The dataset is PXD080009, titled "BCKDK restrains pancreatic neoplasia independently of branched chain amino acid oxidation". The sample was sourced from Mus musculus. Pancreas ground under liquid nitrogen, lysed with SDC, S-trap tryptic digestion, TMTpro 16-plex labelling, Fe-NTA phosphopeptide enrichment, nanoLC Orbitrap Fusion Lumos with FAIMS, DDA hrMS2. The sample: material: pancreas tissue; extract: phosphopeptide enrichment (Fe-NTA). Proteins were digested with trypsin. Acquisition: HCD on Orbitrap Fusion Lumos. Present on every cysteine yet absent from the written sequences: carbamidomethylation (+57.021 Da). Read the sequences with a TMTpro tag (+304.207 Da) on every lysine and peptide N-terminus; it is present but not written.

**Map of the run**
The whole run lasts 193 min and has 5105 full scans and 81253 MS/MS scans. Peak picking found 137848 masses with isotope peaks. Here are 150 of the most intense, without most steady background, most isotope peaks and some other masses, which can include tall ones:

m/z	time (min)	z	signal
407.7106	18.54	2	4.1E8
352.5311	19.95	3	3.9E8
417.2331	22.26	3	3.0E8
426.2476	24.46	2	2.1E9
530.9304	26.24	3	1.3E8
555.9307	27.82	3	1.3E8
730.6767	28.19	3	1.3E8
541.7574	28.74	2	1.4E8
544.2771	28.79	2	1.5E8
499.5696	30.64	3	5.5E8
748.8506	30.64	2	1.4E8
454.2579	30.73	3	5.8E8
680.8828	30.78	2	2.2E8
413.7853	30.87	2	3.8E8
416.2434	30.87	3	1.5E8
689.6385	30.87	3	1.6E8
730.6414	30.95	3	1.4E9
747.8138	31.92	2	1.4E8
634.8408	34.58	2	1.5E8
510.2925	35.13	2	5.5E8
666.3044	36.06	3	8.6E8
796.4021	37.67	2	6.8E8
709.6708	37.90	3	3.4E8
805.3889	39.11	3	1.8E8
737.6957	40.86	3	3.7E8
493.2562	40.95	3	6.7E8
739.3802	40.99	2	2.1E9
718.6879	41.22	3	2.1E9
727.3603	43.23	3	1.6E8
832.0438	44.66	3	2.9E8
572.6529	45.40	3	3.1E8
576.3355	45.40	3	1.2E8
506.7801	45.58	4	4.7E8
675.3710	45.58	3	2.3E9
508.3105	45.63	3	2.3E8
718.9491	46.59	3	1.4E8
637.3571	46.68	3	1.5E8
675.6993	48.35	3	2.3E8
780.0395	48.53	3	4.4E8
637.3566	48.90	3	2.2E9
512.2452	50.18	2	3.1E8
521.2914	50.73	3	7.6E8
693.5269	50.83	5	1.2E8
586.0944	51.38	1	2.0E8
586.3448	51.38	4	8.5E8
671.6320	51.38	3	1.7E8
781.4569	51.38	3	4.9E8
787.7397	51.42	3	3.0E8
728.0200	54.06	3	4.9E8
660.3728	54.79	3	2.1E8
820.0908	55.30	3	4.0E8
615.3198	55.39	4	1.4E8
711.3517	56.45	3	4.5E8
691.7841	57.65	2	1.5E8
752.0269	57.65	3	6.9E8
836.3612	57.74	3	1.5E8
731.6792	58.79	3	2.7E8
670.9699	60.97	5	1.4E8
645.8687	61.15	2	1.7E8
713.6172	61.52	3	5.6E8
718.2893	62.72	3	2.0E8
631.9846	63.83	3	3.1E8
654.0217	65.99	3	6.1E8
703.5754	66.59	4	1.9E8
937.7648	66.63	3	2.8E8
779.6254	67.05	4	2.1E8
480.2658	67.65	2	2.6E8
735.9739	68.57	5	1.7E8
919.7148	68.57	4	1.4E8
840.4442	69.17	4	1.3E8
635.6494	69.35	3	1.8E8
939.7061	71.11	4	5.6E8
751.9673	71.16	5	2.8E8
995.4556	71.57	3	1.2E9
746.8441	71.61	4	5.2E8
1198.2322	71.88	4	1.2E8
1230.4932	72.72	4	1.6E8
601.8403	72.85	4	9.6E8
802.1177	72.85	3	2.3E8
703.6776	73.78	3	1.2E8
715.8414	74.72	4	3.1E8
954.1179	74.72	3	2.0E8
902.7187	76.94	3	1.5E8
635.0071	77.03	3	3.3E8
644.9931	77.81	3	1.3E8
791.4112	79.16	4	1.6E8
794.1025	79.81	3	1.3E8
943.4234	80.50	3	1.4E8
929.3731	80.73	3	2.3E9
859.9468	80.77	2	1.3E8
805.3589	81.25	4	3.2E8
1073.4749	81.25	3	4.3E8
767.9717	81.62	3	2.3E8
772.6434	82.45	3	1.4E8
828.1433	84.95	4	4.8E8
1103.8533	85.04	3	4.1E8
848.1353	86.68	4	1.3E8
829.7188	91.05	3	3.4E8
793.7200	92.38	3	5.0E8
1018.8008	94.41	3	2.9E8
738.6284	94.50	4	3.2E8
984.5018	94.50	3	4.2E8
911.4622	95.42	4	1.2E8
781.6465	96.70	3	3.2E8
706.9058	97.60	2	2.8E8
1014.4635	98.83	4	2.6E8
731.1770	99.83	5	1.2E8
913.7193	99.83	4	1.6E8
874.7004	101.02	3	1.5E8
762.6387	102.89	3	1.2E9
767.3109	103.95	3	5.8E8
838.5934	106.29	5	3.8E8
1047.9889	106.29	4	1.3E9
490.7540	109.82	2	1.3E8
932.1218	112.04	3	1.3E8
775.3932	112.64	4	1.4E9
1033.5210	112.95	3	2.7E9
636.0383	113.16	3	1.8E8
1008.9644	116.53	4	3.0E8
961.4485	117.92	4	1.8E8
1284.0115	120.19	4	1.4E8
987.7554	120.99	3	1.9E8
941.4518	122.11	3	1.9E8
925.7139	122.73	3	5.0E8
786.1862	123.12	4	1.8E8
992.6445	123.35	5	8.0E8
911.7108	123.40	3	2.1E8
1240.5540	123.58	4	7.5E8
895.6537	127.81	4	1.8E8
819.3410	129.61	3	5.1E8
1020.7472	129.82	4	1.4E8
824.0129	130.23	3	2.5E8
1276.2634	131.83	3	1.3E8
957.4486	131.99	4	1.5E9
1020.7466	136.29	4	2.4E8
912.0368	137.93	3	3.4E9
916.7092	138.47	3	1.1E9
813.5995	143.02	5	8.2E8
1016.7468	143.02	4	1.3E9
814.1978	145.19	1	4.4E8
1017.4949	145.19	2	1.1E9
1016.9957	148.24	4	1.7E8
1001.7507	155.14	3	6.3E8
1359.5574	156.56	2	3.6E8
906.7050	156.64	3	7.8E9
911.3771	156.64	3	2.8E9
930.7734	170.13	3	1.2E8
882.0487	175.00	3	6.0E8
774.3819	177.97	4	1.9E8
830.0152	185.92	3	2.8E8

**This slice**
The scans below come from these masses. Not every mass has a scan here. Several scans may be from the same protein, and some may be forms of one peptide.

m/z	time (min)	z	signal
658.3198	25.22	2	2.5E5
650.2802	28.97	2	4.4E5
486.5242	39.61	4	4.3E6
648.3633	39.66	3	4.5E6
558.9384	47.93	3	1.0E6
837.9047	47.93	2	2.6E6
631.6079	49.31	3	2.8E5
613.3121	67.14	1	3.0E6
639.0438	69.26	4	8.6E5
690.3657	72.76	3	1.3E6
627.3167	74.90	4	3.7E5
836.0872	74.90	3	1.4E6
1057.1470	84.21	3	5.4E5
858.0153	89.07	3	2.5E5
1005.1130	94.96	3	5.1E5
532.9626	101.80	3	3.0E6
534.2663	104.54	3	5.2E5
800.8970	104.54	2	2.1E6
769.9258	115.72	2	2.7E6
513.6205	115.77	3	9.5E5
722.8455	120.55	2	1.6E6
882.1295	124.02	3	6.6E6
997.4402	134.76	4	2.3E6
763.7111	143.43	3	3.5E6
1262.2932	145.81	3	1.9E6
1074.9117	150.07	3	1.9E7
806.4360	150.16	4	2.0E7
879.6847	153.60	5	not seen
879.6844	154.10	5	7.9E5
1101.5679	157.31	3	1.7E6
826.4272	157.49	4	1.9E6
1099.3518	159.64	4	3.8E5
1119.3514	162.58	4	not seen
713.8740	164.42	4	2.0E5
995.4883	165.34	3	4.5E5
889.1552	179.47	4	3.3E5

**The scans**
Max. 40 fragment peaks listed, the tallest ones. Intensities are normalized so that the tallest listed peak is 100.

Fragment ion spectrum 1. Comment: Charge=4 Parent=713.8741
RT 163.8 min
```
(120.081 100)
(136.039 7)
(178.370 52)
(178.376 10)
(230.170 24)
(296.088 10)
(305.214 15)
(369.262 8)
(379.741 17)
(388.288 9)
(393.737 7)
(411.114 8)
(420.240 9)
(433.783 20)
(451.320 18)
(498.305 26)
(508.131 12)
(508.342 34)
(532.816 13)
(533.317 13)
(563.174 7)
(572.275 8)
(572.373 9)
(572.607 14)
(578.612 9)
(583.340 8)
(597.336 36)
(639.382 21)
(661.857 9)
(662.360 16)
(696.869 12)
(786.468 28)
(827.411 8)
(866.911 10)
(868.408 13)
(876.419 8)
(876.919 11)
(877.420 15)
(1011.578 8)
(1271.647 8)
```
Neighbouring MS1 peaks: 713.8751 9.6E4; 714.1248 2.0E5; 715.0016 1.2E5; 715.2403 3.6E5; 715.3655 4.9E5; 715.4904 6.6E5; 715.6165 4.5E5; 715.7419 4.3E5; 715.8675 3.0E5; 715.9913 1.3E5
Best match: none found

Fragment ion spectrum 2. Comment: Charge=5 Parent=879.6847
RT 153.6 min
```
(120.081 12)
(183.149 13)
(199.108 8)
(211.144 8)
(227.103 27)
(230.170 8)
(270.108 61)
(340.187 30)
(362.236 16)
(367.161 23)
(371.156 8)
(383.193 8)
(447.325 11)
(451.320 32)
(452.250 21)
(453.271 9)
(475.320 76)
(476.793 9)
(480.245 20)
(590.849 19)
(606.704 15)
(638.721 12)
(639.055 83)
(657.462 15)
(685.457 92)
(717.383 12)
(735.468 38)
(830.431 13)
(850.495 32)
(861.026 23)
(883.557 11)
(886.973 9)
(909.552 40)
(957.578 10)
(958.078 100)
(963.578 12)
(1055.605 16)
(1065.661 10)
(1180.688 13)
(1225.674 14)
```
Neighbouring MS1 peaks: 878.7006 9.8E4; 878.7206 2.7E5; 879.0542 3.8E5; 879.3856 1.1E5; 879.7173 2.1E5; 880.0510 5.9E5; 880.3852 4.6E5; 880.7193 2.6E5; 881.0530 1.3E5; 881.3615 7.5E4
Best match: GIPLPTGDTS[+79.9663]PEPELLPGDPLPPPKEVINGNIK (0.80); or GIPLPTGDT[+79.9663]SPEPELLPGDPLPPPKEVINGNIK (0.10)
What each peak is for the leading candidate: [(270.108, "int(PGD)"), (340.187, "int(PEL)"), (362.236, "b1"), (367.161, "int(PGDP)"), (371.156, "int(PTGD)"), (383.193, "int(LPGD)"), (447.325, "a2"), (451.320, "y1"), (453.271, "int(PELL)"), (475.320, "b2"), (480.245, "int(PGDPL)"), (638.721, "y12^3"), (657.462, "a4"), (685.457, "b4"), (735.468, "y4"), (883.557, "b6"), (957.578, "y12^2"), (1055.605, "b8"), (1225.674, "b10-H3PO4")]

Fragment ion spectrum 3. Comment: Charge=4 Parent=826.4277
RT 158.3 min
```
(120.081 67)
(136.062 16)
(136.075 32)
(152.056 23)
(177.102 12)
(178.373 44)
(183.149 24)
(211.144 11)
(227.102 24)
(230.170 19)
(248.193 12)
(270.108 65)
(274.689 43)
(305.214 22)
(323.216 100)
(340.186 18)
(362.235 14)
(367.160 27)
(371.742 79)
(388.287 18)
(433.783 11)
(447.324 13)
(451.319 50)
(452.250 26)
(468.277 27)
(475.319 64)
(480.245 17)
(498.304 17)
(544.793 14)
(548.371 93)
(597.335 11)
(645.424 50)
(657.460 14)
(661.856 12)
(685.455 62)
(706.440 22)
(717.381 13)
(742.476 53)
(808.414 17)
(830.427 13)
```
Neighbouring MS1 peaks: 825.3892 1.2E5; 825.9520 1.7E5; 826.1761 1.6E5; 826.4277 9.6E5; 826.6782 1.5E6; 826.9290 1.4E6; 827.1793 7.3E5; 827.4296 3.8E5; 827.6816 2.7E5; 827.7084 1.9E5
Best match: GIPLPT[+79.9663]GDTS[+79.9663]PEPELLPGDPLPPPK (0.50); or GIPLPTGDT[+79.9663]S[+79.9663]PEPELLPGDPLPPPK (0.30); or GIPLPT[+79.9663]GDT[+79.9663]SPEPELLPGDPLPPPK (0.05)
What each peak is for the leading candidate: [(183.149, "int(IP-CO)"), (211.144, "int(IP)"), (227.102, "int(PE)"), (270.108, "int(PGD)"), (274.689, "y2^2"), (305.214, "cleaved tag"), (323.216, "y3^2"), (340.186, "int(PEL)"), (362.235, "b1"), (367.160, "int(PGDP)"), (371.742, "y4^2"), (447.324, "a2"), (451.319, "y1"), (475.319, "b2"), (480.245, "int(PGDPL)"), (548.371, "y2"), (645.424, "y3"), (657.460, "a4"), (685.455, "b4"), (742.476, "y4")]

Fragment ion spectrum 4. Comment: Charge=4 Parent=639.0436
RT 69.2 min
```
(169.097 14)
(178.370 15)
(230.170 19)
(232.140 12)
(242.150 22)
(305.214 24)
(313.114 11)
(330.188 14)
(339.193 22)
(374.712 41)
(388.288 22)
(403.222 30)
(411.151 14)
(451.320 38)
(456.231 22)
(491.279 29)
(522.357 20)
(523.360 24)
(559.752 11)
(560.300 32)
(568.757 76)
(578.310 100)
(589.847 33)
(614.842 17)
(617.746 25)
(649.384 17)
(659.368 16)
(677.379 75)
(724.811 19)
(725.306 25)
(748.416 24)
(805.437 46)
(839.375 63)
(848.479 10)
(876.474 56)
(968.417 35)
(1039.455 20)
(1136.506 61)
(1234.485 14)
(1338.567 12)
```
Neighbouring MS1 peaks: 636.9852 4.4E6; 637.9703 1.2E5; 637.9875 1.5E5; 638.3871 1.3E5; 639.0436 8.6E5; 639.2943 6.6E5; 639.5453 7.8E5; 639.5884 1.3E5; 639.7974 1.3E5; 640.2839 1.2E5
Best match: ADSVAGAIQSDPAEGS[+79.9663]QESHGR (0.90); or ADSVAGAIQSDPAEGSQES[+79.9663]HGR (0.10)
What each peak is for the leading candidate: [(169.097, "int(PA)"), (232.140, "y2"), (242.150, "int(IQ)"), (305.214, "cleaved tag"), (456.231, "y4"), (491.279, "b2"), (560.300, "b3-H2O"), (568.757, "y11-H3PO4^2"), (578.310, "b3"), (617.746, "y11^2"), (649.384, "a4"), (659.368, "b4-H2O"), (677.379, "b4"), (748.416, "b5"), (805.437, "b6"), (839.375, "y8-H3PO4"), (848.479, "a7"), (876.474, "b7"), (968.417, "y9-H3PO4"), (1039.455, "y10-H3PO4"), (1136.506, "y11-H3PO4"), (1234.485, "y11"), (1338.567, "y13-H3PO4")]

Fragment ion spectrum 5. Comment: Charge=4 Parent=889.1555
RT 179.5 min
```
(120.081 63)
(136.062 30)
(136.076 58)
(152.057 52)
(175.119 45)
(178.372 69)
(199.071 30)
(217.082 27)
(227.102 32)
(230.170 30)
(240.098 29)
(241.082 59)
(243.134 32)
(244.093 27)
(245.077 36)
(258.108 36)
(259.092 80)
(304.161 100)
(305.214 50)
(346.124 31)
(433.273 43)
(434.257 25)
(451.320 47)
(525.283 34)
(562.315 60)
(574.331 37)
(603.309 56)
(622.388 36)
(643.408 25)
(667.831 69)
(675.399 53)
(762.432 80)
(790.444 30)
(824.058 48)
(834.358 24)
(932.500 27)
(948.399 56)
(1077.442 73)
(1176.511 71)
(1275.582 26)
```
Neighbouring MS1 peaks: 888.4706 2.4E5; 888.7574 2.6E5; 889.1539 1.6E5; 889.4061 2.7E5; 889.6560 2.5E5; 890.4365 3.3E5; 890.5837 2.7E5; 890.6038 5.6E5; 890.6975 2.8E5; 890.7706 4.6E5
Best match: QELSTSY[+79.9663]QELSEELEQVVENSEQADER (0.30); or QELSTS[+79.9663]YQELSEELEQVVENSEQADER (0.25); or QELST[+79.9663]SYQELSEELEQVVENSEQADER (0.20); or QELSTSYQELS[+79.9663]EELEQVVENSEQADER (0.10)
What each peak is for the leading candidate: [(136.076, "imm Y"), (175.119, "y1"), (304.161, "y2"), (305.214, "cleaved tag"), (346.124, "int(SEE)"), (433.273, "b1"), (562.315, "b2"), (675.399, "b3"), (762.432, "b4"), (834.358, "y7"), (932.500, "b6-H2O"), (948.399, "y8"), (1077.442, "y9"), (1176.511, "y10"), (1275.582, "y11")]

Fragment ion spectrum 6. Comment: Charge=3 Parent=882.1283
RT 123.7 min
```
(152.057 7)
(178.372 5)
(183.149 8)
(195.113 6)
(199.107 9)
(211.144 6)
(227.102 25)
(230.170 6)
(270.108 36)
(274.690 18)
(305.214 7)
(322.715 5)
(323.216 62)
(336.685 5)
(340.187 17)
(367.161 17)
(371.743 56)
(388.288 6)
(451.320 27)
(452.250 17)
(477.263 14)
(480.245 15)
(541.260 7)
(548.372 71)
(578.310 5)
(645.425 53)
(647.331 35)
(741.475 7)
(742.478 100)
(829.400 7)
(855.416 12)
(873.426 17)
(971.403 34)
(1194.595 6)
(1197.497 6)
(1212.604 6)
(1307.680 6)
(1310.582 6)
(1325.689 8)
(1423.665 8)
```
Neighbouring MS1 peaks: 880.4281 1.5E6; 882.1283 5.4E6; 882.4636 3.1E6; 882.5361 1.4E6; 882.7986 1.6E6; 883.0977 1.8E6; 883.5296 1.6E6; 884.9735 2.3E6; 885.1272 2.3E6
Best match: GDTS[+79.9663]PEPELLPGDPLPPPK (0.99)
What each peak is: [(183.149, "int(LP-CO)"), (195.113, "int(PP)"), (199.107, "int(PE-CO)"), (211.144, "int(LP)"), (227.102, "int(PE)"), (270.108, "int(PGD)"), (274.690, "y2^2"), (305.214, "cleaved tag"), (323.216, "y3^2"), (340.187, "int(PEL)"), (367.161, "int(PGDP)"), (371.743, "y4^2"), (451.320, "y1"), (477.263, "b2"), (480.245, "int(PGDPL)"), (548.372, "y2"), (578.310, "b3"), (645.425, "y3"), (647.331, "b4-H3PO4"), (742.478, "y4"), (873.426, "b6-H3PO4"), (971.403, "b6"), (1197.497, "b8"), (1212.604, "b9-H3PO4"), (1310.582, "b9"), (1325.689, "b10-H3PO4"), (1423.665, "b10")]

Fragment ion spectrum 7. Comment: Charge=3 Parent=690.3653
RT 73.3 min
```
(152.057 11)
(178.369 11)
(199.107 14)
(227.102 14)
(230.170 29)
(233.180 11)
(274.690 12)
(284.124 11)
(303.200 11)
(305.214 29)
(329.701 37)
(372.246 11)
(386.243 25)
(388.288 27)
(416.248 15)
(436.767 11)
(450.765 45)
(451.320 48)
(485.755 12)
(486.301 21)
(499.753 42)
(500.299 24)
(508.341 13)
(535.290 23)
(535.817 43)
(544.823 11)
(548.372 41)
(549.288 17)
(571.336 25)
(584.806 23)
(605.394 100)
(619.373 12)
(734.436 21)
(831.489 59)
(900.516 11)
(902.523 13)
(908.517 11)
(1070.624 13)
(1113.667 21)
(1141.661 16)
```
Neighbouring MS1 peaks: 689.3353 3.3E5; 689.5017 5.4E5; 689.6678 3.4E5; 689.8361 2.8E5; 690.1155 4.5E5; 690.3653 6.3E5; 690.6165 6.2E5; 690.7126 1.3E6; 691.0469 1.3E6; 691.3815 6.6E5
Best match: ASSLAS[+79.9663]VAEYTGPK (0.50)
What each peak is: [(274.690, "y2^2"), (303.200, "y3^2"), (305.214, "cleaved tag"), (451.320, "y1"), (535.290, "y7^2"), (548.372, "y2"), (605.394, "y3"), (734.436, "b5"), (902.523, "b7-H3PO4")]

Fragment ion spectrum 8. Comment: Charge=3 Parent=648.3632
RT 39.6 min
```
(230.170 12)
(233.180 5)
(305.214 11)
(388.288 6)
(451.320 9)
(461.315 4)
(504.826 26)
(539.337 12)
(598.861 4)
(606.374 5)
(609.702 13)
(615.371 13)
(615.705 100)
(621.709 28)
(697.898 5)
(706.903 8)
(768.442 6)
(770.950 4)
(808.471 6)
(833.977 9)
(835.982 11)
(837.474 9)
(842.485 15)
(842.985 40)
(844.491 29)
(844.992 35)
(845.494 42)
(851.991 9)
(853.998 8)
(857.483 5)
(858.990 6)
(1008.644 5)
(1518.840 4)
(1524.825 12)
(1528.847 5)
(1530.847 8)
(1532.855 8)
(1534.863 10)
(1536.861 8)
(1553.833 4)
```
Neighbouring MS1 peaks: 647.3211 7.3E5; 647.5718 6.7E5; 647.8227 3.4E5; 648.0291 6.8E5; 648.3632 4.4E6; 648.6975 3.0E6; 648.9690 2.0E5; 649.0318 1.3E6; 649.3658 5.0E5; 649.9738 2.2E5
Best match: RKDS[+79.9663]TSEK (0.98)
What each peak is: [(305.214, "cleaved tag"), (451.320, "y1"), (461.315, "b1"), (504.826, "b3^2"), (539.337, "b4-H3PO4^2"), (615.705, "p-H3PO4^3"), (697.898, "b7-H3PO4^2"), (768.442, "y4"), (1008.644, "b3")]

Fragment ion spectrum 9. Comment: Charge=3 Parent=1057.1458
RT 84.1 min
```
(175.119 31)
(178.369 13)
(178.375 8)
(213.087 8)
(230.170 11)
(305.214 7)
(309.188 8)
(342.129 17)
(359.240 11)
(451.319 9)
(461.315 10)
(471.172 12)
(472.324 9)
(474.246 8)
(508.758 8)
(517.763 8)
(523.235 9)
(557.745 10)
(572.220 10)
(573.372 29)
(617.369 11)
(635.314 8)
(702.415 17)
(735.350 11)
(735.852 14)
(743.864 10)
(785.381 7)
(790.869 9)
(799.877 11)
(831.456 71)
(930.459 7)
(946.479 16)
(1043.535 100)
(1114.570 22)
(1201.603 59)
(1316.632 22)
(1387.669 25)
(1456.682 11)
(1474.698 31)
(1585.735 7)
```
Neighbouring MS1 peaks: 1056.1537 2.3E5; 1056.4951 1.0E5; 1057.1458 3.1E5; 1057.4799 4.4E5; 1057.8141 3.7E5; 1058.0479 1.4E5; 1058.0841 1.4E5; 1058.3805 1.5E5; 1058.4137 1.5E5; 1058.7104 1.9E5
Best match: RSS[+79.9663]SNESFSSNQSADSAPDEETLALR (0.55); or RS[+79.9663]SSNESFSSNQSADSAPDEETLALR (0.40)
What each peak is for the leading candidate: [(175.119, "y1"), (213.087, "int(PD)"), (305.214, "cleaved tag"), (309.188, "b3-H3PO4^2"), (342.129, "int(PDE)"), (359.240, "y3"), (461.315, "b1"), (471.172, "int(PDEE)"), (472.324, "y4"), (474.246, "b6-H3PO4^2"), (517.763, "b7-H3PO4^2"), (523.235, "b6^2"), (557.745, "b7-H2O^2"), (572.220, "int(PDEET)"), (573.372, "y5"), (617.369, "b3-H3PO4"), (702.415, "y6"), (735.350, "b11-H3PO4^2"), (735.852, "b11-H3PO4^2 13C"), (831.456, "y7"), (946.479, "y8"), (1043.535, "y9"), (1114.570, "y10"), (1201.603, "y11"), (1316.632, "y12"), (1387.669, "y13"), (1456.682, "y14-H2O"), (1474.698, "y14"), (1585.735, "y15-NH3")]

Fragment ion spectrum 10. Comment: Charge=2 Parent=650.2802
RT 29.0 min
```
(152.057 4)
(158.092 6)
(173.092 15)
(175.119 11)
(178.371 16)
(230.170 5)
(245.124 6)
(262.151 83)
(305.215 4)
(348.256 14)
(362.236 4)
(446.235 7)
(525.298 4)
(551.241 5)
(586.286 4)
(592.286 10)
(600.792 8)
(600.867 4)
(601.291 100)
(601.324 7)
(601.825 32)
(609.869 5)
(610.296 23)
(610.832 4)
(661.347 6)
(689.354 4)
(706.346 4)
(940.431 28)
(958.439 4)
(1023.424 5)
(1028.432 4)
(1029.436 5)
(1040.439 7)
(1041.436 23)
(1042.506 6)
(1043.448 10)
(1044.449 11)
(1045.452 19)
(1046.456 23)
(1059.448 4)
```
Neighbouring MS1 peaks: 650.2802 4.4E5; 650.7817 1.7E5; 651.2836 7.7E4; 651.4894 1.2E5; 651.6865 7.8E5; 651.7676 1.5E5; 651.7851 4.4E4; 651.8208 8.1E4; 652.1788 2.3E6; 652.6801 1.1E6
Best match: GYGS[+79.9663]SSDSR (0.90)
What each peak is: [(158.092, "y1-NH3"), (175.119, "y1"), (245.124, "y2-NH3"), (262.151, "y2"), (305.215, "cleaved tag"), (362.236, "b1"), (525.298, "b2"), (551.241, "y5"), (601.291, "p-H3PO4^2"), (940.431, "b7-H3PO4")]

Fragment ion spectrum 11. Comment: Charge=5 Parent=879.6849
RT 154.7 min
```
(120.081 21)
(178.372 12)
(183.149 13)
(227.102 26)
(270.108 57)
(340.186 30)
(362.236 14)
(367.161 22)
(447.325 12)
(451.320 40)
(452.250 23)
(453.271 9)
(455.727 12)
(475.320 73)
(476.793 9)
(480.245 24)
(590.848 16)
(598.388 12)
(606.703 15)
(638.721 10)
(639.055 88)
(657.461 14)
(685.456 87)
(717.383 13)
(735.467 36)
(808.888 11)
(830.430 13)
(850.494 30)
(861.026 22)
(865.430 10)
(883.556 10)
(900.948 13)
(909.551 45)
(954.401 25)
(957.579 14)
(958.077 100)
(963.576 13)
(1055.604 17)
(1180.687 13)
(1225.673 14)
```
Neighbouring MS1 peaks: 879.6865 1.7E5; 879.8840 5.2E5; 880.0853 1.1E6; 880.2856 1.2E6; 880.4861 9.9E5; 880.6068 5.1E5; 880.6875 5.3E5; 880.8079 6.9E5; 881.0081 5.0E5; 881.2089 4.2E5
Best match: GIPLPTGDTS[+79.9663]PEPELLPGDPLPPPKEVINGNIK (0.80); or GIPLPTGDT[+79.9663]SPEPELLPGDPLPPPKEVINGNIK (0.10)
What each peak is for the leading candidate: [(270.108, "int(PGD)"), (340.186, "int(PEL)"), (362.236, "b1"), (367.161, "int(PGDP)"), (447.325, "a2"), (451.320, "y1"), (453.271, "int(PELL)"), (475.320, "b2"), (480.245, "int(PGDPL)"), (638.721, "y12^3"), (657.461, "a4"), (685.456, "b4"), (735.467, "y4"), (883.556, "b6"), (957.579, "y12^2"), (1055.604, "b8"), (1225.673, "b10-H3PO4")]

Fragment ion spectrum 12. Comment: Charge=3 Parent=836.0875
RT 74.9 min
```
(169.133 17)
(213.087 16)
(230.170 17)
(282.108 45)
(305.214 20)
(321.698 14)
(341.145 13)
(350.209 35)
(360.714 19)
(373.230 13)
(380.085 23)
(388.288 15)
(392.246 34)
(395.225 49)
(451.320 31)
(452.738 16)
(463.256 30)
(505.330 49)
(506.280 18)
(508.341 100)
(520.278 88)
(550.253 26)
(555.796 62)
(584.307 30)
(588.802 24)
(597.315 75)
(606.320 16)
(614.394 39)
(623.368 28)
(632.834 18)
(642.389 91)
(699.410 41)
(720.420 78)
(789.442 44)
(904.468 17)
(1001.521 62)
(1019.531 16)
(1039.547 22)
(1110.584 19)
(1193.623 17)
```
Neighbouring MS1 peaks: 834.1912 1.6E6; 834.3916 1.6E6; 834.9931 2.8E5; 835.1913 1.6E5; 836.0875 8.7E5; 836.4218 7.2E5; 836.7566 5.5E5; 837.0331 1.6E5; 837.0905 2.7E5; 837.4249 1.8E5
Best match: SLHGPENATPVPDS[+79.9663]PDGK (0.99)
What each peak is: [(213.087, "int(PD)"), (305.214, "cleaved tag"), (321.698, "b3^2"), (341.145, "int(PEN)"), (350.209, "b4^2"), (360.714, "y4^2"), (380.085, "int(PDS[+79.9663])"), (392.246, "b1"), (395.225, "y5-H3PO4^2"), (451.320, "y1"), (452.738, "y6-H3PO4^2"), (463.256, "b6^2"), (505.330, "b2"), (508.341, "y2"), (520.278, "b7^2"), (550.253, "y7^2"), (555.796, "b8^2"), (597.315, "b9-H2O^2"), (606.320, "b9^2"), (614.394, "a3"), (623.368, "y3"), (642.389, "b3"), (699.410, "b4"), (720.420, "y4"), (789.442, "y5-H3PO4"), (904.468, "y6-H3PO4"), (1001.521, "y7-H3PO4"), (1039.547, "b7"), (1110.584, "b8"), (1193.623, "b9-H2O")]

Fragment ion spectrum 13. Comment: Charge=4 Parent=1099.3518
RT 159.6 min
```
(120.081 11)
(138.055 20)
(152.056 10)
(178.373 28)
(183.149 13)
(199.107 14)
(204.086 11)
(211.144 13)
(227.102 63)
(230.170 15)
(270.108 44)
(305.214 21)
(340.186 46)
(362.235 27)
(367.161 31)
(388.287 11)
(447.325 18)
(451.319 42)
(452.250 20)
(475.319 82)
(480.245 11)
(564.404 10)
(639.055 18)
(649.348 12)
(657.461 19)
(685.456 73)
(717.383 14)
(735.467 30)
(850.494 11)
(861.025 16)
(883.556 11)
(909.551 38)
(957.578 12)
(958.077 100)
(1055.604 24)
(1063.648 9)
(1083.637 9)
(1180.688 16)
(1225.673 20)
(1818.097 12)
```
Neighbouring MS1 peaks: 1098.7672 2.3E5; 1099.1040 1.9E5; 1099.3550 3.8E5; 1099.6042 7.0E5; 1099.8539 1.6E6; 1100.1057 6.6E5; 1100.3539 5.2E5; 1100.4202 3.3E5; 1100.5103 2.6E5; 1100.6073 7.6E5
Best match: GIPLPTGDTS[+79.9663]PEPELLPGDPLPPPKEVINGNIK (0.80); or GIPLPTGDT[+79.9663]SPEPELLPGDPLPPPKEVINGNIK (0.10)
What each peak is for the leading candidate: [(270.108, "int(PGD)"), (305.214, "cleaved tag"), (340.186, "int(PEL)"), (362.235, "b1"), (367.161, "int(PGDP)"), (447.325, "a2"), (451.319, "y1"), (475.319, "b2"), (480.245, "int(PGDPL)"), (564.404, "y2"), (657.461, "a4"), (685.456, "b4"), (735.467, "y4"), (883.556, "b6"), (957.578, "y12^2"), (1055.604, "b8"), (1225.673, "b10-H3PO4")]

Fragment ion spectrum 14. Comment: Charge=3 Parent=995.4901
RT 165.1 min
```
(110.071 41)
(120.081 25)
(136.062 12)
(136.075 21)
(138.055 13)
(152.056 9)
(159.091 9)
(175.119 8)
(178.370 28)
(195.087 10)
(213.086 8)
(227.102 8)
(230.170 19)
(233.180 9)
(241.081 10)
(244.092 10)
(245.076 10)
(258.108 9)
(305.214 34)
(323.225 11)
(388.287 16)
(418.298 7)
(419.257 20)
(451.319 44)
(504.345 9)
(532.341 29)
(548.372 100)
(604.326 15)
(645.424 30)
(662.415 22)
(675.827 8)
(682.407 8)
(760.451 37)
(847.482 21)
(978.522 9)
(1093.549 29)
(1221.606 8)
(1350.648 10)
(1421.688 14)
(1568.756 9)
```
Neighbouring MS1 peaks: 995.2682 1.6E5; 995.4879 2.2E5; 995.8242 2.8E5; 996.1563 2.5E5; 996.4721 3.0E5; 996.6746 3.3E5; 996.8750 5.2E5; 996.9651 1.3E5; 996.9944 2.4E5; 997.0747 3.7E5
Best match: NLIDSMDQEAFHGFS[+79.9663]FVNPK (0.99)
What each peak is: [(110.071, "imm H"), (120.081, "imm F"), (195.087, "int(HG)"), (244.092, "int(DQ)"), (258.108, "int(QE)"), (305.214, "cleaved tag"), (419.257, "b1"), (451.319, "y1"), (504.345, "a2"), (532.341, "b2"), (548.372, "y2"), (645.424, "b3"), (662.415, "y3"), (760.451, "b4"), (847.482, "b5"), (978.522, "b6"), (1093.549, "b7"), (1221.606, "b8"), (1350.648, "b9"), (1421.688, "b10"), (1568.756, "b11")]

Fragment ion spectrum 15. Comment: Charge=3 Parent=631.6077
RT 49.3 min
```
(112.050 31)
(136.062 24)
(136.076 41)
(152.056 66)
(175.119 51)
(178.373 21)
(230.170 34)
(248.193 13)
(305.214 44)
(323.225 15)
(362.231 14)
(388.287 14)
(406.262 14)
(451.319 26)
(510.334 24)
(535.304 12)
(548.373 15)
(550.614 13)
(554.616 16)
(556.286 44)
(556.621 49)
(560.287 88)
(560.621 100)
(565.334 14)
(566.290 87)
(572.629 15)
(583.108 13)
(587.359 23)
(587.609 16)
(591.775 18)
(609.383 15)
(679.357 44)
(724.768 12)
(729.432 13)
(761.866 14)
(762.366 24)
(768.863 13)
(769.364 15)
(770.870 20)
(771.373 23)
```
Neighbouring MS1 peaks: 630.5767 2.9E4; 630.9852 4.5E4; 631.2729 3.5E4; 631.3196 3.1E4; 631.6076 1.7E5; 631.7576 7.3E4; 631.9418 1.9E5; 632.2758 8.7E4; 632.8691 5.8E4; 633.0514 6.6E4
Best match: TESGYGSES[+79.9663]S[+79.9663]LRR (0.25); or TESGYGS[+79.9663]ESS[+79.9663]LRR (0.20); or TESGYGS[+79.9663]ES[+79.9663]SLRR (0.20); or TESGY[+79.9663]GSESS[+79.9663]LRR (0.05)
What each peak is for the leading candidate: [(136.076, "imm Y"), (175.119, "y1"), (305.214, "cleaved tag"), (406.262, "b1"), (535.304, "b2"), (679.357, "b4")]

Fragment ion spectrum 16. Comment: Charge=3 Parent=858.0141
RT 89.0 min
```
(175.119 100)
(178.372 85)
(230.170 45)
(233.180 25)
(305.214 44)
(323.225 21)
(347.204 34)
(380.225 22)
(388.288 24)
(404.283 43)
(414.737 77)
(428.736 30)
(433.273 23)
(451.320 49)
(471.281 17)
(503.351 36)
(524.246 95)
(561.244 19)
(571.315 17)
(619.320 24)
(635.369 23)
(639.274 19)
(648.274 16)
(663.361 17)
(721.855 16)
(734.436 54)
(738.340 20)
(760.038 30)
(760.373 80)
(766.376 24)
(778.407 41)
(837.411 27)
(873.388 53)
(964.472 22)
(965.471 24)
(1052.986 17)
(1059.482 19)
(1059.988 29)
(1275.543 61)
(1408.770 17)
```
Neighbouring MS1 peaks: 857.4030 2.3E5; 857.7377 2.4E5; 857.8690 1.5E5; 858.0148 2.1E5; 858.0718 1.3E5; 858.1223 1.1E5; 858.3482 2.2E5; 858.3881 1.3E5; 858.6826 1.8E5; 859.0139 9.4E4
Best match: QTRS[+79.9663]SGS[+79.9663]ET[+79.9663]EQVVDFSDR (0.25); or QTRS[+79.9663]S[+79.9663]GSET[+79.9663]EQVVDFSDR (0.20); or QTRS[+79.9663]S[+79.9663]GS[+79.9663]ETEQVVDFSDR (0.20); or QT[+79.9663]RSSGS[+79.9663]ET[+79.9663]EQVVDFSDR (0.10)
What each peak is for the leading candidate: [(175.119, "y1"), (305.214, "cleaved tag"), (380.225, "b4-H3PO4^2"), (433.273, "b1"), (524.246, "y4"), (639.274, "y5"), (738.340, "y6"), (837.411, "y7"), (965.471, "y8")]

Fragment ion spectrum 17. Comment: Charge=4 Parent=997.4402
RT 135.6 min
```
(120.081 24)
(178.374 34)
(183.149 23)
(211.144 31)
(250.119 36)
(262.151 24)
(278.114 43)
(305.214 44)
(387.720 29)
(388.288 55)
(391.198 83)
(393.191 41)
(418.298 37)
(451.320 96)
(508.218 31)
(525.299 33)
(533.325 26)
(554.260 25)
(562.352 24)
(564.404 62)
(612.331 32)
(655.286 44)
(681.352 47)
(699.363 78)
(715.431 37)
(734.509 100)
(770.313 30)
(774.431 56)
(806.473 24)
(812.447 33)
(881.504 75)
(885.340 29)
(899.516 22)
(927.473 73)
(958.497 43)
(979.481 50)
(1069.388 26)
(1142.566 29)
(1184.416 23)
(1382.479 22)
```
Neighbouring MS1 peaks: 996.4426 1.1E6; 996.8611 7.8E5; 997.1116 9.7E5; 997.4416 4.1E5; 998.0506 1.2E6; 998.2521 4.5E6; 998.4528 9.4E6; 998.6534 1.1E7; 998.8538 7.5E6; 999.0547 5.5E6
Best match: GYSSLDQSPDEKPLVALDT[+79.9663]DS[+79.9663]DDDFDMSR (0.95)
What each peak is: [(120.081, "imm F"), (262.151, "y2"), (305.214, "cleaved tag"), (393.191, "y3"), (508.218, "y4"), (525.299, "b2"), (612.331, "b3"), (655.286, "y5"), (681.352, "b4-H2O"), (699.363, "b4"), (770.313, "y6"), (774.431, "int(PDEK)"), (812.447, "b5"), (885.340, "y7"), (927.473, "b6"), (958.497, "b12^2"), (1069.388, "y9-H3PO4"), (1142.566, "b8"), (1184.416, "y10-H3PO4")]

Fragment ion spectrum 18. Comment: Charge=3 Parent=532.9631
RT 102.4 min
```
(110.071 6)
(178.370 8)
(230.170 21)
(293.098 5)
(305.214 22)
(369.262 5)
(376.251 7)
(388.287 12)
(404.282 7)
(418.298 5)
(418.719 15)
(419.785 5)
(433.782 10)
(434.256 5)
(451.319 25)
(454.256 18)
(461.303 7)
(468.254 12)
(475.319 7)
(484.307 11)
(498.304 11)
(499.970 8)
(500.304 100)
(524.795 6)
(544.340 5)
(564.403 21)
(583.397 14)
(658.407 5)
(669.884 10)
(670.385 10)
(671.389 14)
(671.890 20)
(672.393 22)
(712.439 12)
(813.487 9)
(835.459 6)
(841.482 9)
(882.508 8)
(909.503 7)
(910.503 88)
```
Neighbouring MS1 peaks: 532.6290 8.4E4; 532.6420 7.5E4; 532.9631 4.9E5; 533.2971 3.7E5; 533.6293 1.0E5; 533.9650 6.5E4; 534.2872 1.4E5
Best match: NS[+79.9663]RYQLK (0.50)
What each peak is: [(305.214, "cleaved tag"), (451.319, "y1"), (468.254, "b5-H3PO4^2"), (500.304, "p-H3PO4^3"), (524.795, "b6-H3PO4^2"), (564.403, "y2")]

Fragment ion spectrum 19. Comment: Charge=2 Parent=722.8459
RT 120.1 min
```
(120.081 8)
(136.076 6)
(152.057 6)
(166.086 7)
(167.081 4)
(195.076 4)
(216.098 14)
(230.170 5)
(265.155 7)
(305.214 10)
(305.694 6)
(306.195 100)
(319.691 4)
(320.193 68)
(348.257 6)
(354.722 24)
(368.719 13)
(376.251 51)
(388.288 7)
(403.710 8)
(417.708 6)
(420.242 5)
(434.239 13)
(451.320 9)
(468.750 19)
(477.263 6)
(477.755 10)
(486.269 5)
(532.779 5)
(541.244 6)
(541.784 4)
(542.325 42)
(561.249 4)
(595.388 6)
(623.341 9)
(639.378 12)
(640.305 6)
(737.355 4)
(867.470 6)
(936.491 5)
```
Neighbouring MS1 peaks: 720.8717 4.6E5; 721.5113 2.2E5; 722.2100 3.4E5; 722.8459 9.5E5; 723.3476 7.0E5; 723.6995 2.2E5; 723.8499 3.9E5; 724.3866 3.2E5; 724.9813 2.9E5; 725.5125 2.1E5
Best match: APS[+79.9663]PPMSQVF (0.99)
What each peak is: [(120.081, "imm F"), (166.086, "y1"), (265.155, "y2"), (305.214, "cleaved tag"), (348.257, "a1"), (376.251, "b1"), (541.244, "int(PPMSQ)"), (542.325, "b3-H3PO4"), (639.378, "b4-H3PO4"), (640.305, "b3"), (737.355, "b4"), (867.470, "b6-H3PO4")]

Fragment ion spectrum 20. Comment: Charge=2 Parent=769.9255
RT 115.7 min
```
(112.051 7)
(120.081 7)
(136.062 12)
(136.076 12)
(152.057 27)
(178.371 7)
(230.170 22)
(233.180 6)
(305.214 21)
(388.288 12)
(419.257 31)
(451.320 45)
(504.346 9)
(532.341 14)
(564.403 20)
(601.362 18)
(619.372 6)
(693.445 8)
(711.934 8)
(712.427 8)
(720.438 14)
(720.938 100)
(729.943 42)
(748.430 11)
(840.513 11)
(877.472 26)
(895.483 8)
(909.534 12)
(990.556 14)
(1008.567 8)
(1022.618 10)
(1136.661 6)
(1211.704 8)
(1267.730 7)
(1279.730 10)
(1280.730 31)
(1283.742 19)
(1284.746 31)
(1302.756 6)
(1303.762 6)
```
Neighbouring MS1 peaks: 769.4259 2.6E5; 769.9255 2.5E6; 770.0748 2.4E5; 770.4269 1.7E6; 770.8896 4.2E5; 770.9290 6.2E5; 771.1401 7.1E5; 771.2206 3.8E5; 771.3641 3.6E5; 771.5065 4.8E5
Best match: NLS[+79.9663]FEIK (0.99)
What each peak is: [(120.081, "imm F"), (305.214, "cleaved tag"), (419.257, "b1"), (451.320, "y1"), (504.346, "a2"), (532.341, "b2"), (564.403, "y2"), (601.362, "b3-H3PO4"), (693.445, "y3"), (720.938, "p-H3PO4^2"), (748.430, "b4-H3PO4"), (840.513, "y4"), (877.472, "b5-H3PO4"), (909.534, "y5-H3PO4"), (990.556, "b6-H3PO4"), (1022.618, "y6-H3PO4")]

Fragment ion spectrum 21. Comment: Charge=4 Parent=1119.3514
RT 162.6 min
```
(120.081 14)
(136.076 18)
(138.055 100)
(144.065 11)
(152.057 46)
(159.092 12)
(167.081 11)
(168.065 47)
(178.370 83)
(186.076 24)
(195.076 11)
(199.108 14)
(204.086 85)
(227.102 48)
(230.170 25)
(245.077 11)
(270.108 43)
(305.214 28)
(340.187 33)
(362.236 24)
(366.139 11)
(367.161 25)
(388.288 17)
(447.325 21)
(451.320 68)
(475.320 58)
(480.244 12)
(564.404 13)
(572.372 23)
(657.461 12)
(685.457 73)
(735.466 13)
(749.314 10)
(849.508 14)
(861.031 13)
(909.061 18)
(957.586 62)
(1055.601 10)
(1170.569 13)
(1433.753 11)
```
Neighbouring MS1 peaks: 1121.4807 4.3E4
Best match: GIPLPTGDT[+79.9663]S[+79.9663]PEPELLPGDPLPPPKEVINGNIK (0.70); or GIPLPT[+79.9663]GDTS[+79.9663]PEPELLPGDPLPPPKEVINGNIK (0.15)
What each peak is for the leading candidate: [(270.108, "int(PGD)"), (305.214, "cleaved tag"), (340.187, "int(PEL)"), (362.236, "b1"), (367.161, "int(PGDP)"), (447.325, "a2"), (451.320, "y1"), (475.320, "b2"), (480.244, "int(PGDPL)"), (564.404, "y2"), (572.372, "b3"), (657.461, "a4"), (685.457, "b4"), (735.466, "y4"), (849.508, "y5"), (909.061, "y11^2"), (957.586, "y12^2"), (1055.601, "b8")]

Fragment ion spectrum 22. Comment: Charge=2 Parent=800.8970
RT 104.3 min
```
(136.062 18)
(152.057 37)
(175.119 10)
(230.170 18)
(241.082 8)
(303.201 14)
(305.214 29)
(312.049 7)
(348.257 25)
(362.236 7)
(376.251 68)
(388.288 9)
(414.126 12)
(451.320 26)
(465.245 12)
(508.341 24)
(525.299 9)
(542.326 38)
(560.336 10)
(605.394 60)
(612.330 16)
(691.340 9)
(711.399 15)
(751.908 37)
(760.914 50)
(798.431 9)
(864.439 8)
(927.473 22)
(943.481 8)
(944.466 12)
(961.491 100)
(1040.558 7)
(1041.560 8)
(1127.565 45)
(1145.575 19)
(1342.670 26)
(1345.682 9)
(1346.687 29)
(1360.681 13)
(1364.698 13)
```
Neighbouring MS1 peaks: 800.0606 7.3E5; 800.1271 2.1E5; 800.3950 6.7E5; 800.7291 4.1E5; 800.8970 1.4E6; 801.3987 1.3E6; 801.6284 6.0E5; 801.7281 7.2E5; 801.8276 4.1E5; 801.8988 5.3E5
Best match: APS[+79.9663]PPMSQVFR (0.90)
What each peak is: [(175.119, "y1"), (305.214, "cleaved tag"), (348.257, "a1"), (376.251, "b1"), (542.326, "b3-H3PO4"), (751.908, "p-H3PO4^2"), (864.439, "y7"), (943.481, "y8-H2O"), (944.466, "y8-NH3"), (961.491, "y8"), (1127.565, "y10-H3PO4")]

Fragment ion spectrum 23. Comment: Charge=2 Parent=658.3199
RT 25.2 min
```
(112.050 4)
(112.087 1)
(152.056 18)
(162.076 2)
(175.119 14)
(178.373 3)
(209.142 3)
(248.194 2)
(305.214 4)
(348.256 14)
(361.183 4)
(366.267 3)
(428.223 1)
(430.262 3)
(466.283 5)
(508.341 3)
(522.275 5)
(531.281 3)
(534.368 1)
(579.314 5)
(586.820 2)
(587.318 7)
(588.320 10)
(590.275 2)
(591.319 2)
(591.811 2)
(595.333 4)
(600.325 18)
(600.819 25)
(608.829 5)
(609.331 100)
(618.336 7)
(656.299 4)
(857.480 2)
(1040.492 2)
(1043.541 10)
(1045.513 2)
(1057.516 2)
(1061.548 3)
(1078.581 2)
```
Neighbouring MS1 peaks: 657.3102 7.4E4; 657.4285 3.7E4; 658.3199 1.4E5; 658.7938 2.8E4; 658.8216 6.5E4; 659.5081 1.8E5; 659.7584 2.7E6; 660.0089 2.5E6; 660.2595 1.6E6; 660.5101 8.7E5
Best match: RT[+79.9663]PSEADR (0.60); or RTPS[+79.9663]EADR (0.30)
What each peak is for the leading candidate: [(112.087, "imm R-NH3"), (175.119, "y1"), (305.214, "cleaved tag"), (361.183, "y3"), (522.275, "b7-H3PO4^2"), (609.331, "p-H3PO4^2"), (656.299, "y6-H2O"), (857.480, "b5-H3PO4"), (1043.541, "b7-H3PO4")]

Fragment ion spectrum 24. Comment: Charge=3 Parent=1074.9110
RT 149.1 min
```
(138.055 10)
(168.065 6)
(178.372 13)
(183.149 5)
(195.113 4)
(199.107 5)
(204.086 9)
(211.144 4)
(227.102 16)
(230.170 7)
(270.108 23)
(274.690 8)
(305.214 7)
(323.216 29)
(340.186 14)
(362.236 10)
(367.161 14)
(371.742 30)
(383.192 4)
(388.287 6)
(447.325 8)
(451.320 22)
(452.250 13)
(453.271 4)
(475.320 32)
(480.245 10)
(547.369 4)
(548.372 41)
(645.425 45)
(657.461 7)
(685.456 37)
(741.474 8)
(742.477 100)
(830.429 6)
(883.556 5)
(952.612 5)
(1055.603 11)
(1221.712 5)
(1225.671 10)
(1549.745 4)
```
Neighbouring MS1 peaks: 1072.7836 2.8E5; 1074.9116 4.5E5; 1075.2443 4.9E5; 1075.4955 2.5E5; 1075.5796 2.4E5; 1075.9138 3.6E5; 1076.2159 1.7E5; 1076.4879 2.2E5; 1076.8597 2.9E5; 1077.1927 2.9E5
Against scan 6, the neutral mass is about 578.35 Da heavier. Shared peaks include scan 6's y1, y2, y2^2, y3, y3^2, y4 and y4^2. Moved by the same mass: scan 6's b2 to 1055.603 (b8 here), b6 to 1549.745 (b12 here).
Best match: GIPLPTGDTS[+79.9663]PEPELLPGDPLPPPK (0.85); or GIPLPTGDT[+79.9663]SPEPELLPGDPLPPPK (0.15)
What each peak is for the leading candidate: [(183.149, "int(IP-CO)"), (195.113, "int(PP)"), (199.107, "int(PT)"), (211.144, "int(IP)"), (227.102, "int(PE)"), (270.108, "int(PGD)"), (274.690, "y2^2"), (305.214, "cleaved tag"), (323.216, "y3^2"), (340.186, "int(PEL)"), (362.236, "b1"), (367.161, "int(PGDP)"), (371.742, "y4^2"), (383.192, "int(LPGD)"), (447.325, "a2"), (451.320, "y1"), (453.271, "int(PELL)"), (475.320, "b2"), (480.245, "int(PGDPL)"), (548.372, "y2"), (645.425, "y3"), (657.461, "a4"), (685.456, "b4"), (742.477, "y4"), (883.556, "b6"), (952.612, "y6"), (1055.603, "b8"), (1221.712, "y9"), (1225.671, "b10-H3PO4"), (1549.745, "b12")]

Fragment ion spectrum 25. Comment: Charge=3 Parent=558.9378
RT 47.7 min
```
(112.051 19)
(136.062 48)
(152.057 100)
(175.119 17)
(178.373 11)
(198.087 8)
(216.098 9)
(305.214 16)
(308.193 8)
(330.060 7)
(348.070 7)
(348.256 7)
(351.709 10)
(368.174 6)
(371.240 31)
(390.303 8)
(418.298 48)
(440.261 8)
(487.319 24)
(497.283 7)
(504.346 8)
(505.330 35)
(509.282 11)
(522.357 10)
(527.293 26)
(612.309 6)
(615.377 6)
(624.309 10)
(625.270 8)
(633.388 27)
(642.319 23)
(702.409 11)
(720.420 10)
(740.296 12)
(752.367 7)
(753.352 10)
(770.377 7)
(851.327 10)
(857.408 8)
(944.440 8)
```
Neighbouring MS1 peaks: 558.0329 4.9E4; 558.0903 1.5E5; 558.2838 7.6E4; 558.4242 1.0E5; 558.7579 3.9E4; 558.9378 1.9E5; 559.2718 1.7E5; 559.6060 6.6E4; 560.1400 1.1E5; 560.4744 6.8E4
Best match: LSQSSQDSS[+79.9663]PVR (0.95)
What each peak is: [(175.119, "y1"), (198.087, "int(SQ-H2O)"), (216.098, "int(SQ)"), (305.214, "cleaved tag"), (371.240, "y3"), (390.303, "a1"), (418.298, "b1"), (440.261, "y4-H3PO4"), (487.319, "b2-H2O"), (505.330, "b2"), (527.293, "y5-H3PO4"), (615.377, "b3-H2O"), (625.270, "y5"), (633.388, "b3"), (642.319, "y6-H3PO4"), (702.409, "b4-H2O"), (720.420, "b4"), (740.296, "y6"), (770.377, "y7-H3PO4"), (851.327, "y7-NH3"), (857.408, "y8-H3PO4"), (944.440, "y9-H3PO4")]

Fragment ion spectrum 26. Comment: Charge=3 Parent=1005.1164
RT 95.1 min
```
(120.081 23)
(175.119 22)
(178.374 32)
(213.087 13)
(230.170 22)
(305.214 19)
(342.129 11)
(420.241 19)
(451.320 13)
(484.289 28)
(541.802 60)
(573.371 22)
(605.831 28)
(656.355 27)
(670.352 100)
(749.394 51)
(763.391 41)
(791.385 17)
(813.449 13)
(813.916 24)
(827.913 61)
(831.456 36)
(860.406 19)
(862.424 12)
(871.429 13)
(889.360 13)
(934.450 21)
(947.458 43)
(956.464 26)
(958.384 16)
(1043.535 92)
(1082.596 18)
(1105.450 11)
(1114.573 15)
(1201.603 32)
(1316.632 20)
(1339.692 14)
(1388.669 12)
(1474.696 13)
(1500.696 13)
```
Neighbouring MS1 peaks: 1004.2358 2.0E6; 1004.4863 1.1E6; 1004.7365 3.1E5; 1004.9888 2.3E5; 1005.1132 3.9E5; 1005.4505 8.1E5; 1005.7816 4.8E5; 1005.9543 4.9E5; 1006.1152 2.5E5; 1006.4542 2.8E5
Best match: SSS[+79.9663]NESFSSNQSADSAPDEETLALR (0.40); or SS[+79.9663]SNESFSSNQSADSAPDEETLALR (0.35); or S[+79.9663]SSNESFSSNQSADSAPDEETLALR (0.10)
What each peak is for the leading candidate: [(120.081, "imm F"), (175.119, "y1"), (305.214, "cleaved tag"), (342.129, "int(PDE)"), (573.371, "y5"), (791.385, "b5-H3PO4"), (813.449, "y7-H2O"), (831.456, "y7"), (889.360, "b5"), (958.384, "b6-H2O"), (1043.535, "y9"), (1105.450, "b7-H2O"), (1114.573, "y10"), (1201.603, "y11"), (1316.632, "y12"), (1474.696, "y14")]

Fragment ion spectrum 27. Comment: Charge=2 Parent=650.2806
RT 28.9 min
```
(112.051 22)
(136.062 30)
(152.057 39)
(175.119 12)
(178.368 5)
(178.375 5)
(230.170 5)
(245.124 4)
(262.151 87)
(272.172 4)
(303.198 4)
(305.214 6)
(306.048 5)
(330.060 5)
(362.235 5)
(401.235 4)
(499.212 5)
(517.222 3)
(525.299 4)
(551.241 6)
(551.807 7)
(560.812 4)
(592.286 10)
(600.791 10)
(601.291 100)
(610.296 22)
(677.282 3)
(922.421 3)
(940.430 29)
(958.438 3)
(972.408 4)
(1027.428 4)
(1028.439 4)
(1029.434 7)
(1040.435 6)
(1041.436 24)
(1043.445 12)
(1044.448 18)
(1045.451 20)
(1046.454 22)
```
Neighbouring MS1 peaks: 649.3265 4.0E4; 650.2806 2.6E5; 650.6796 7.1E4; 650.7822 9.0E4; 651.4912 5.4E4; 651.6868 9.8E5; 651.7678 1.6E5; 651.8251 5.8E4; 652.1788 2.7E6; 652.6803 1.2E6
The same precursor as scan 10 and at about the same time. The peaks in common include that scan's b1, b2, y1, y2 and y5.
Best match: GYGS[+79.9663]SSDSR (0.90); or GYGSS[+79.9663]SDSR (0.05)
What each peak is for the leading candidate: [(175.119, "y1"), (245.124, "y2-NH3"), (262.151, "y2"), (305.214, "cleaved tag"), (362.235, "b1"), (525.299, "b2"), (551.241, "y5"), (601.291, "p-H3PO4^2"), (677.282, "y7-H3PO4"), (940.430, "b7-H3PO4")]

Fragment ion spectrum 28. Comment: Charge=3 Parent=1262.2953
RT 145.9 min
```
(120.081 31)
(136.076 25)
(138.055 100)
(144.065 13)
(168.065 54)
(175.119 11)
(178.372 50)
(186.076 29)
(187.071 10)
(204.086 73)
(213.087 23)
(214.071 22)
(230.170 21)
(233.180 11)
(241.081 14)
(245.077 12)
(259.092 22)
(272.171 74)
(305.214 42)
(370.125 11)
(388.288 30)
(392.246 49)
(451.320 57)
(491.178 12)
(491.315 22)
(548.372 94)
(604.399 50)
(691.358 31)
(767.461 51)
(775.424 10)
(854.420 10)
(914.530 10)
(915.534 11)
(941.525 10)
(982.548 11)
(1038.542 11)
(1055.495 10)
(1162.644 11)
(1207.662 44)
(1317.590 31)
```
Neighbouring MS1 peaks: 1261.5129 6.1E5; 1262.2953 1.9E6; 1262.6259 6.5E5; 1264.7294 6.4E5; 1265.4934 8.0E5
Best match: SPSDYSNFDPEFLNEKPQLS[+79.9663]FSDK with an M+1 precursor (0.50); or SPSDYSNFDPEFLNEKPQLSFS[+79.9663]DK with an M+1 precursor (0.40)
What each peak is for the leading candidate: [(120.081, "imm F"), (136.076, "imm Y"), (305.214, "cleaved tag"), (392.246, "b1"), (451.320, "y1"), (691.358, "b4"), (854.420, "b5"), (982.548, "y6-H3PO4"), (1055.495, "b7"), (1207.662, "y8-H3PO4"), (1317.590, "b9")]

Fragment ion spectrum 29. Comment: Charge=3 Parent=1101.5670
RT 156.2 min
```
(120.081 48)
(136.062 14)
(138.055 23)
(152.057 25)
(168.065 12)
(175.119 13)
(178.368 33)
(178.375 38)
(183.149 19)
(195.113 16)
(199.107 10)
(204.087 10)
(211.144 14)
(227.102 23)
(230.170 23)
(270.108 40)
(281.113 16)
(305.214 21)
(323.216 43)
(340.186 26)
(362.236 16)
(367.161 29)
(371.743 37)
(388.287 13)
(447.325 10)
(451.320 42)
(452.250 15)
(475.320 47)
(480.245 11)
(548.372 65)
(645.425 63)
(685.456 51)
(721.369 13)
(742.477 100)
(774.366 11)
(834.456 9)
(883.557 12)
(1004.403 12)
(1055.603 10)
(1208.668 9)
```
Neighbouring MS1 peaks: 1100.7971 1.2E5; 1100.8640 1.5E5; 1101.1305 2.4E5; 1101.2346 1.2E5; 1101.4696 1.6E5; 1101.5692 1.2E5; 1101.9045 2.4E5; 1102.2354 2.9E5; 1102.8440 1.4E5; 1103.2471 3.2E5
Relative to scan 24, this peptide measures about 79.97 Da heavier. The peaks in common include that scan's b6, b8, y1, y2, y3, y3^2, y4 and y4^2.
Best match: GIPLPTGDT[+79.9663]S[+79.9663]PEPELLPGDPLPPPK (0.90)
What each peak is: [(183.149, "int(IP-CO)"), (195.113, "int(PP)"), (199.107, "int(PT)"), (211.144, "int(IP)"), (227.102, "int(PE)"), (270.108, "int(PGD)"), (305.214, "cleaved tag"), (323.216, "y3^2"), (340.186, "int(PEL)"), (362.236, "b1"), (367.161, "int(PGDP)"), (371.743, "y4^2"), (447.325, "a2"), (451.320, "y1"), (475.320, "b2"), (480.245, "int(PGDPL)"), (548.372, "y2"), (645.425, "y3"), (685.456, "b4"), (742.477, "y4"), (883.557, "b6"), (1055.603, "b8")]

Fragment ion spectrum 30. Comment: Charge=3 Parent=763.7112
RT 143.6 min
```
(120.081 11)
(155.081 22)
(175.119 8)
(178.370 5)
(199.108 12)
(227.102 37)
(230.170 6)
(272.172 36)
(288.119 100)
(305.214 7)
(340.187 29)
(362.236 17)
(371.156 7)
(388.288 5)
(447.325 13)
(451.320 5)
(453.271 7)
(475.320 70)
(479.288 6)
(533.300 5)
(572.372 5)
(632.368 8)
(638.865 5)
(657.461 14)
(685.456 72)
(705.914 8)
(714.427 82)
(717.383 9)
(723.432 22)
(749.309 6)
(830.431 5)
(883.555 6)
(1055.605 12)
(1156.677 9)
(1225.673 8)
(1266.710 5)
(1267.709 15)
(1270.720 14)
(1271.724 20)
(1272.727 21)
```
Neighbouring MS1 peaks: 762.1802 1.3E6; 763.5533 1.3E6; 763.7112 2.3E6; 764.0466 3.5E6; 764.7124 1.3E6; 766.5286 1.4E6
Compared with scan 24, this peptide measures about 933.60 Da lighter. Recurring here: that scan's b1, b2, b4, b6 and b8. Shifted by that mass: that scan's y9 to 288.119 (y3 here).
Best match: GIPLPTGDTS[+79.9663]PEPELLPGD (0.80); or GIPLPTGDT[+79.9663]SPEPELLPGD (0.10)
What each peak is for the leading candidate: [(155.081, "int(PG)"), (199.108, "int(PT)"), (227.102, "int(PE)"), (288.119, "y3"), (305.214, "cleaved tag"), (340.187, "int(PEL)"), (362.236, "b1"), (371.156, "int(PTGD)"), (447.325, "a2"), (453.271, "int(PELL)"), (475.320, "b2"), (572.372, "b3"), (657.461, "a4"), (685.456, "b4"), (883.555, "b6"), (1055.605, "b8"), (1225.673, "b10-H3PO4")]

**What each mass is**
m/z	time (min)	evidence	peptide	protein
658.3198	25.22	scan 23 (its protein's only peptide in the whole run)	RT[+79.9663]PSEADR (site uncertain)	Numb (rests on one peptide)
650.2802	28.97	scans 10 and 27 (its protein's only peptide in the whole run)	GYGS[+79.9663]SSDSR	Selenok (rests on one peptide)
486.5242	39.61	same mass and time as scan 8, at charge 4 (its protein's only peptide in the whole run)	RKDS[+79.9663]TSEK	Stx18 (rests on one peptide)
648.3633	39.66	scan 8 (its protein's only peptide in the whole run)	RKDS[+79.9663]TSEK	Stx18 (rests on one peptide)
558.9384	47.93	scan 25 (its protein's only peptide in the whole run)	LSQSSQDSS[+79.9663]PVR	Kat7 (rests on one peptide)
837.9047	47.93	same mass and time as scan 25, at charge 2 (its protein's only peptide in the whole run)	LSQSSQDSS[+79.9663]PVR	Kat7 (rests on one peptide)
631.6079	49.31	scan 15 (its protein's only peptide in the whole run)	TESGYGSES[+79.9663]S[+79.9663]LRR (only a guess)	Cert1, if the peptide is right (rests on one peptide)
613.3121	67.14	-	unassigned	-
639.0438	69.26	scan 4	ADSVAGAIQSDPAEGS[+79.9663]QESHGR (site uncertain)	Ptprn2
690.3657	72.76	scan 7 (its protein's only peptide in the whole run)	ASSLAS[+79.9663]VAEYTGPK (only a guess)	Camsap1, if the peptide is right (rests on one peptide)
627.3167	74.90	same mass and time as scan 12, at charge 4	SLHGPENATPVPDS[+79.9663]PDGK	Ptpn12
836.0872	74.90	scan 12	SLHGPENATPVPDS[+79.9663]PDGK	Ptpn12
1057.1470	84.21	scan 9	RSS[+79.9663]SNESFSSNQSADSAPDEETLALR (site uncertain)	Kiaa0513
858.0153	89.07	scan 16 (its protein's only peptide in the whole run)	QTRS[+79.9663]SGS[+79.9663]ET[+79.9663]EQVVDFSDR (only a guess)	Kat7, if the peptide is right (rests on one peptide)
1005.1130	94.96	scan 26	SSS[+79.9663]NESFSSNQSADSAPDEETLALR (site uncertain)	Kiaa0513
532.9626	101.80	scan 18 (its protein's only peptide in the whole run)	NS[+79.9663]RYQLK (uncertain)	Timd2, if the peptide is right (rests on one peptide)
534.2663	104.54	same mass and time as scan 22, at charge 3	APS[+79.9663]PPMSQVFR	Eif4enif1
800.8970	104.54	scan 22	APS[+79.9663]PPMSQVFR	Eif4enif1
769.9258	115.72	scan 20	NLS[+79.9663]FEIK	Ptpn12
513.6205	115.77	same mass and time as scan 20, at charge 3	NLS[+79.9663]FEIK	Ptpn12
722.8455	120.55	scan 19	APS[+79.9663]PPMSQVF	Eif4enif1
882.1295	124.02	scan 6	GDTS[+79.9663]PEPELLPGDPLPPPK	Eif3g
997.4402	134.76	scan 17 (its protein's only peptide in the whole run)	GYSSLDQSPDEKPLVALDT[+79.9663]DS[+79.9663]DDDFDMSR	Fam219a (rests on one peptide)
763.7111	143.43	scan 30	GIPLPTGDTS[+79.9663]PEPELLPGD (site uncertain)	Eif3g
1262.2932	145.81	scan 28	SPSDYSNFDPEFLNEKPQLS[+79.9663]FSDK with an M+1 precursor (site uncertain)	Prkcd
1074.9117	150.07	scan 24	GIPLPTGDTS[+79.9663]PEPELLPGDPLPPPK (site uncertain)	Eif3g
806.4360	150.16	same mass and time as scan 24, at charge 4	GIPLPTGDTS[+79.9663]PEPELLPGDPLPPPK (site uncertain)	Eif3g
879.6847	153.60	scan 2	GIPLPTGDTS[+79.9663]PEPELLPGDPLPPPKEVINGNIK (site uncertain)	Eif3g
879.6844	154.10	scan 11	GIPLPTGDTS[+79.9663]PEPELLPGDPLPPPKEVINGNIK (site uncertain)	Eif3g
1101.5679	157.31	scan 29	GIPLPTGDT[+79.9663]S[+79.9663]PEPELLPGDPLPPPK	Eif3g
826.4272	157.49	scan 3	GIPLPT[+79.9663]GDTS[+79.9663]PEPELLPGDPLPPPK (site uncertain)	Eif3g
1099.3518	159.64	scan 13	GIPLPTGDTS[+79.9663]PEPELLPGDPLPPPKEVINGNIK (site uncertain)	Eif3g
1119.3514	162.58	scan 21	GIPLPTGDT[+79.9663]S[+79.9663]PEPELLPGDPLPPPKEVINGNIK (site uncertain)	Eif3g
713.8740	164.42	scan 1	unassigned	-
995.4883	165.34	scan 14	NLIDSMDQEAFHGFS[+79.9663]FVNPK	Prkcd
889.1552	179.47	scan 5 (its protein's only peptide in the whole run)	QELSTSY[+79.9663]QELSEELEQVVENSEQADER (site uncertain)	Pacc1 (rests on one peptide)

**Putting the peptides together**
- Scans 2, 3, 6, 11, 13, 21, 24, 29 and 30: 4 peptides of Eukaryotic translation initiation factor 3 subunit G (Eif3g, Q9Z1D1). These scans cover residues 33-65 of its 320 residues.
- Scans 9 and 26: 2 peptides of Uncharacterized protein KIAA0513 (Kiaa0513, Q8R0A7). These scans cover residues 71-96 of its 407 residues.
- Scans 12 and 20: 2 peptides of Tyrosine-protein phosphatase non-receptor type 12 (Ptpn12, P35831). These scans cover residues 432-438 and 537-554 of its 775 residues.
- Scans 14 and 28: 2 peptides of Protein kinase C delta type (Prkcd, P28867). These scans cover residues 624-667 of its 674 residues.
- Scans 19 and 22: 2 peptides of Eukaryotic translation initiation factor 4E transporter (Eif4enif1, Q9EST3). These scans cover residues 561-571 of its 983 residues.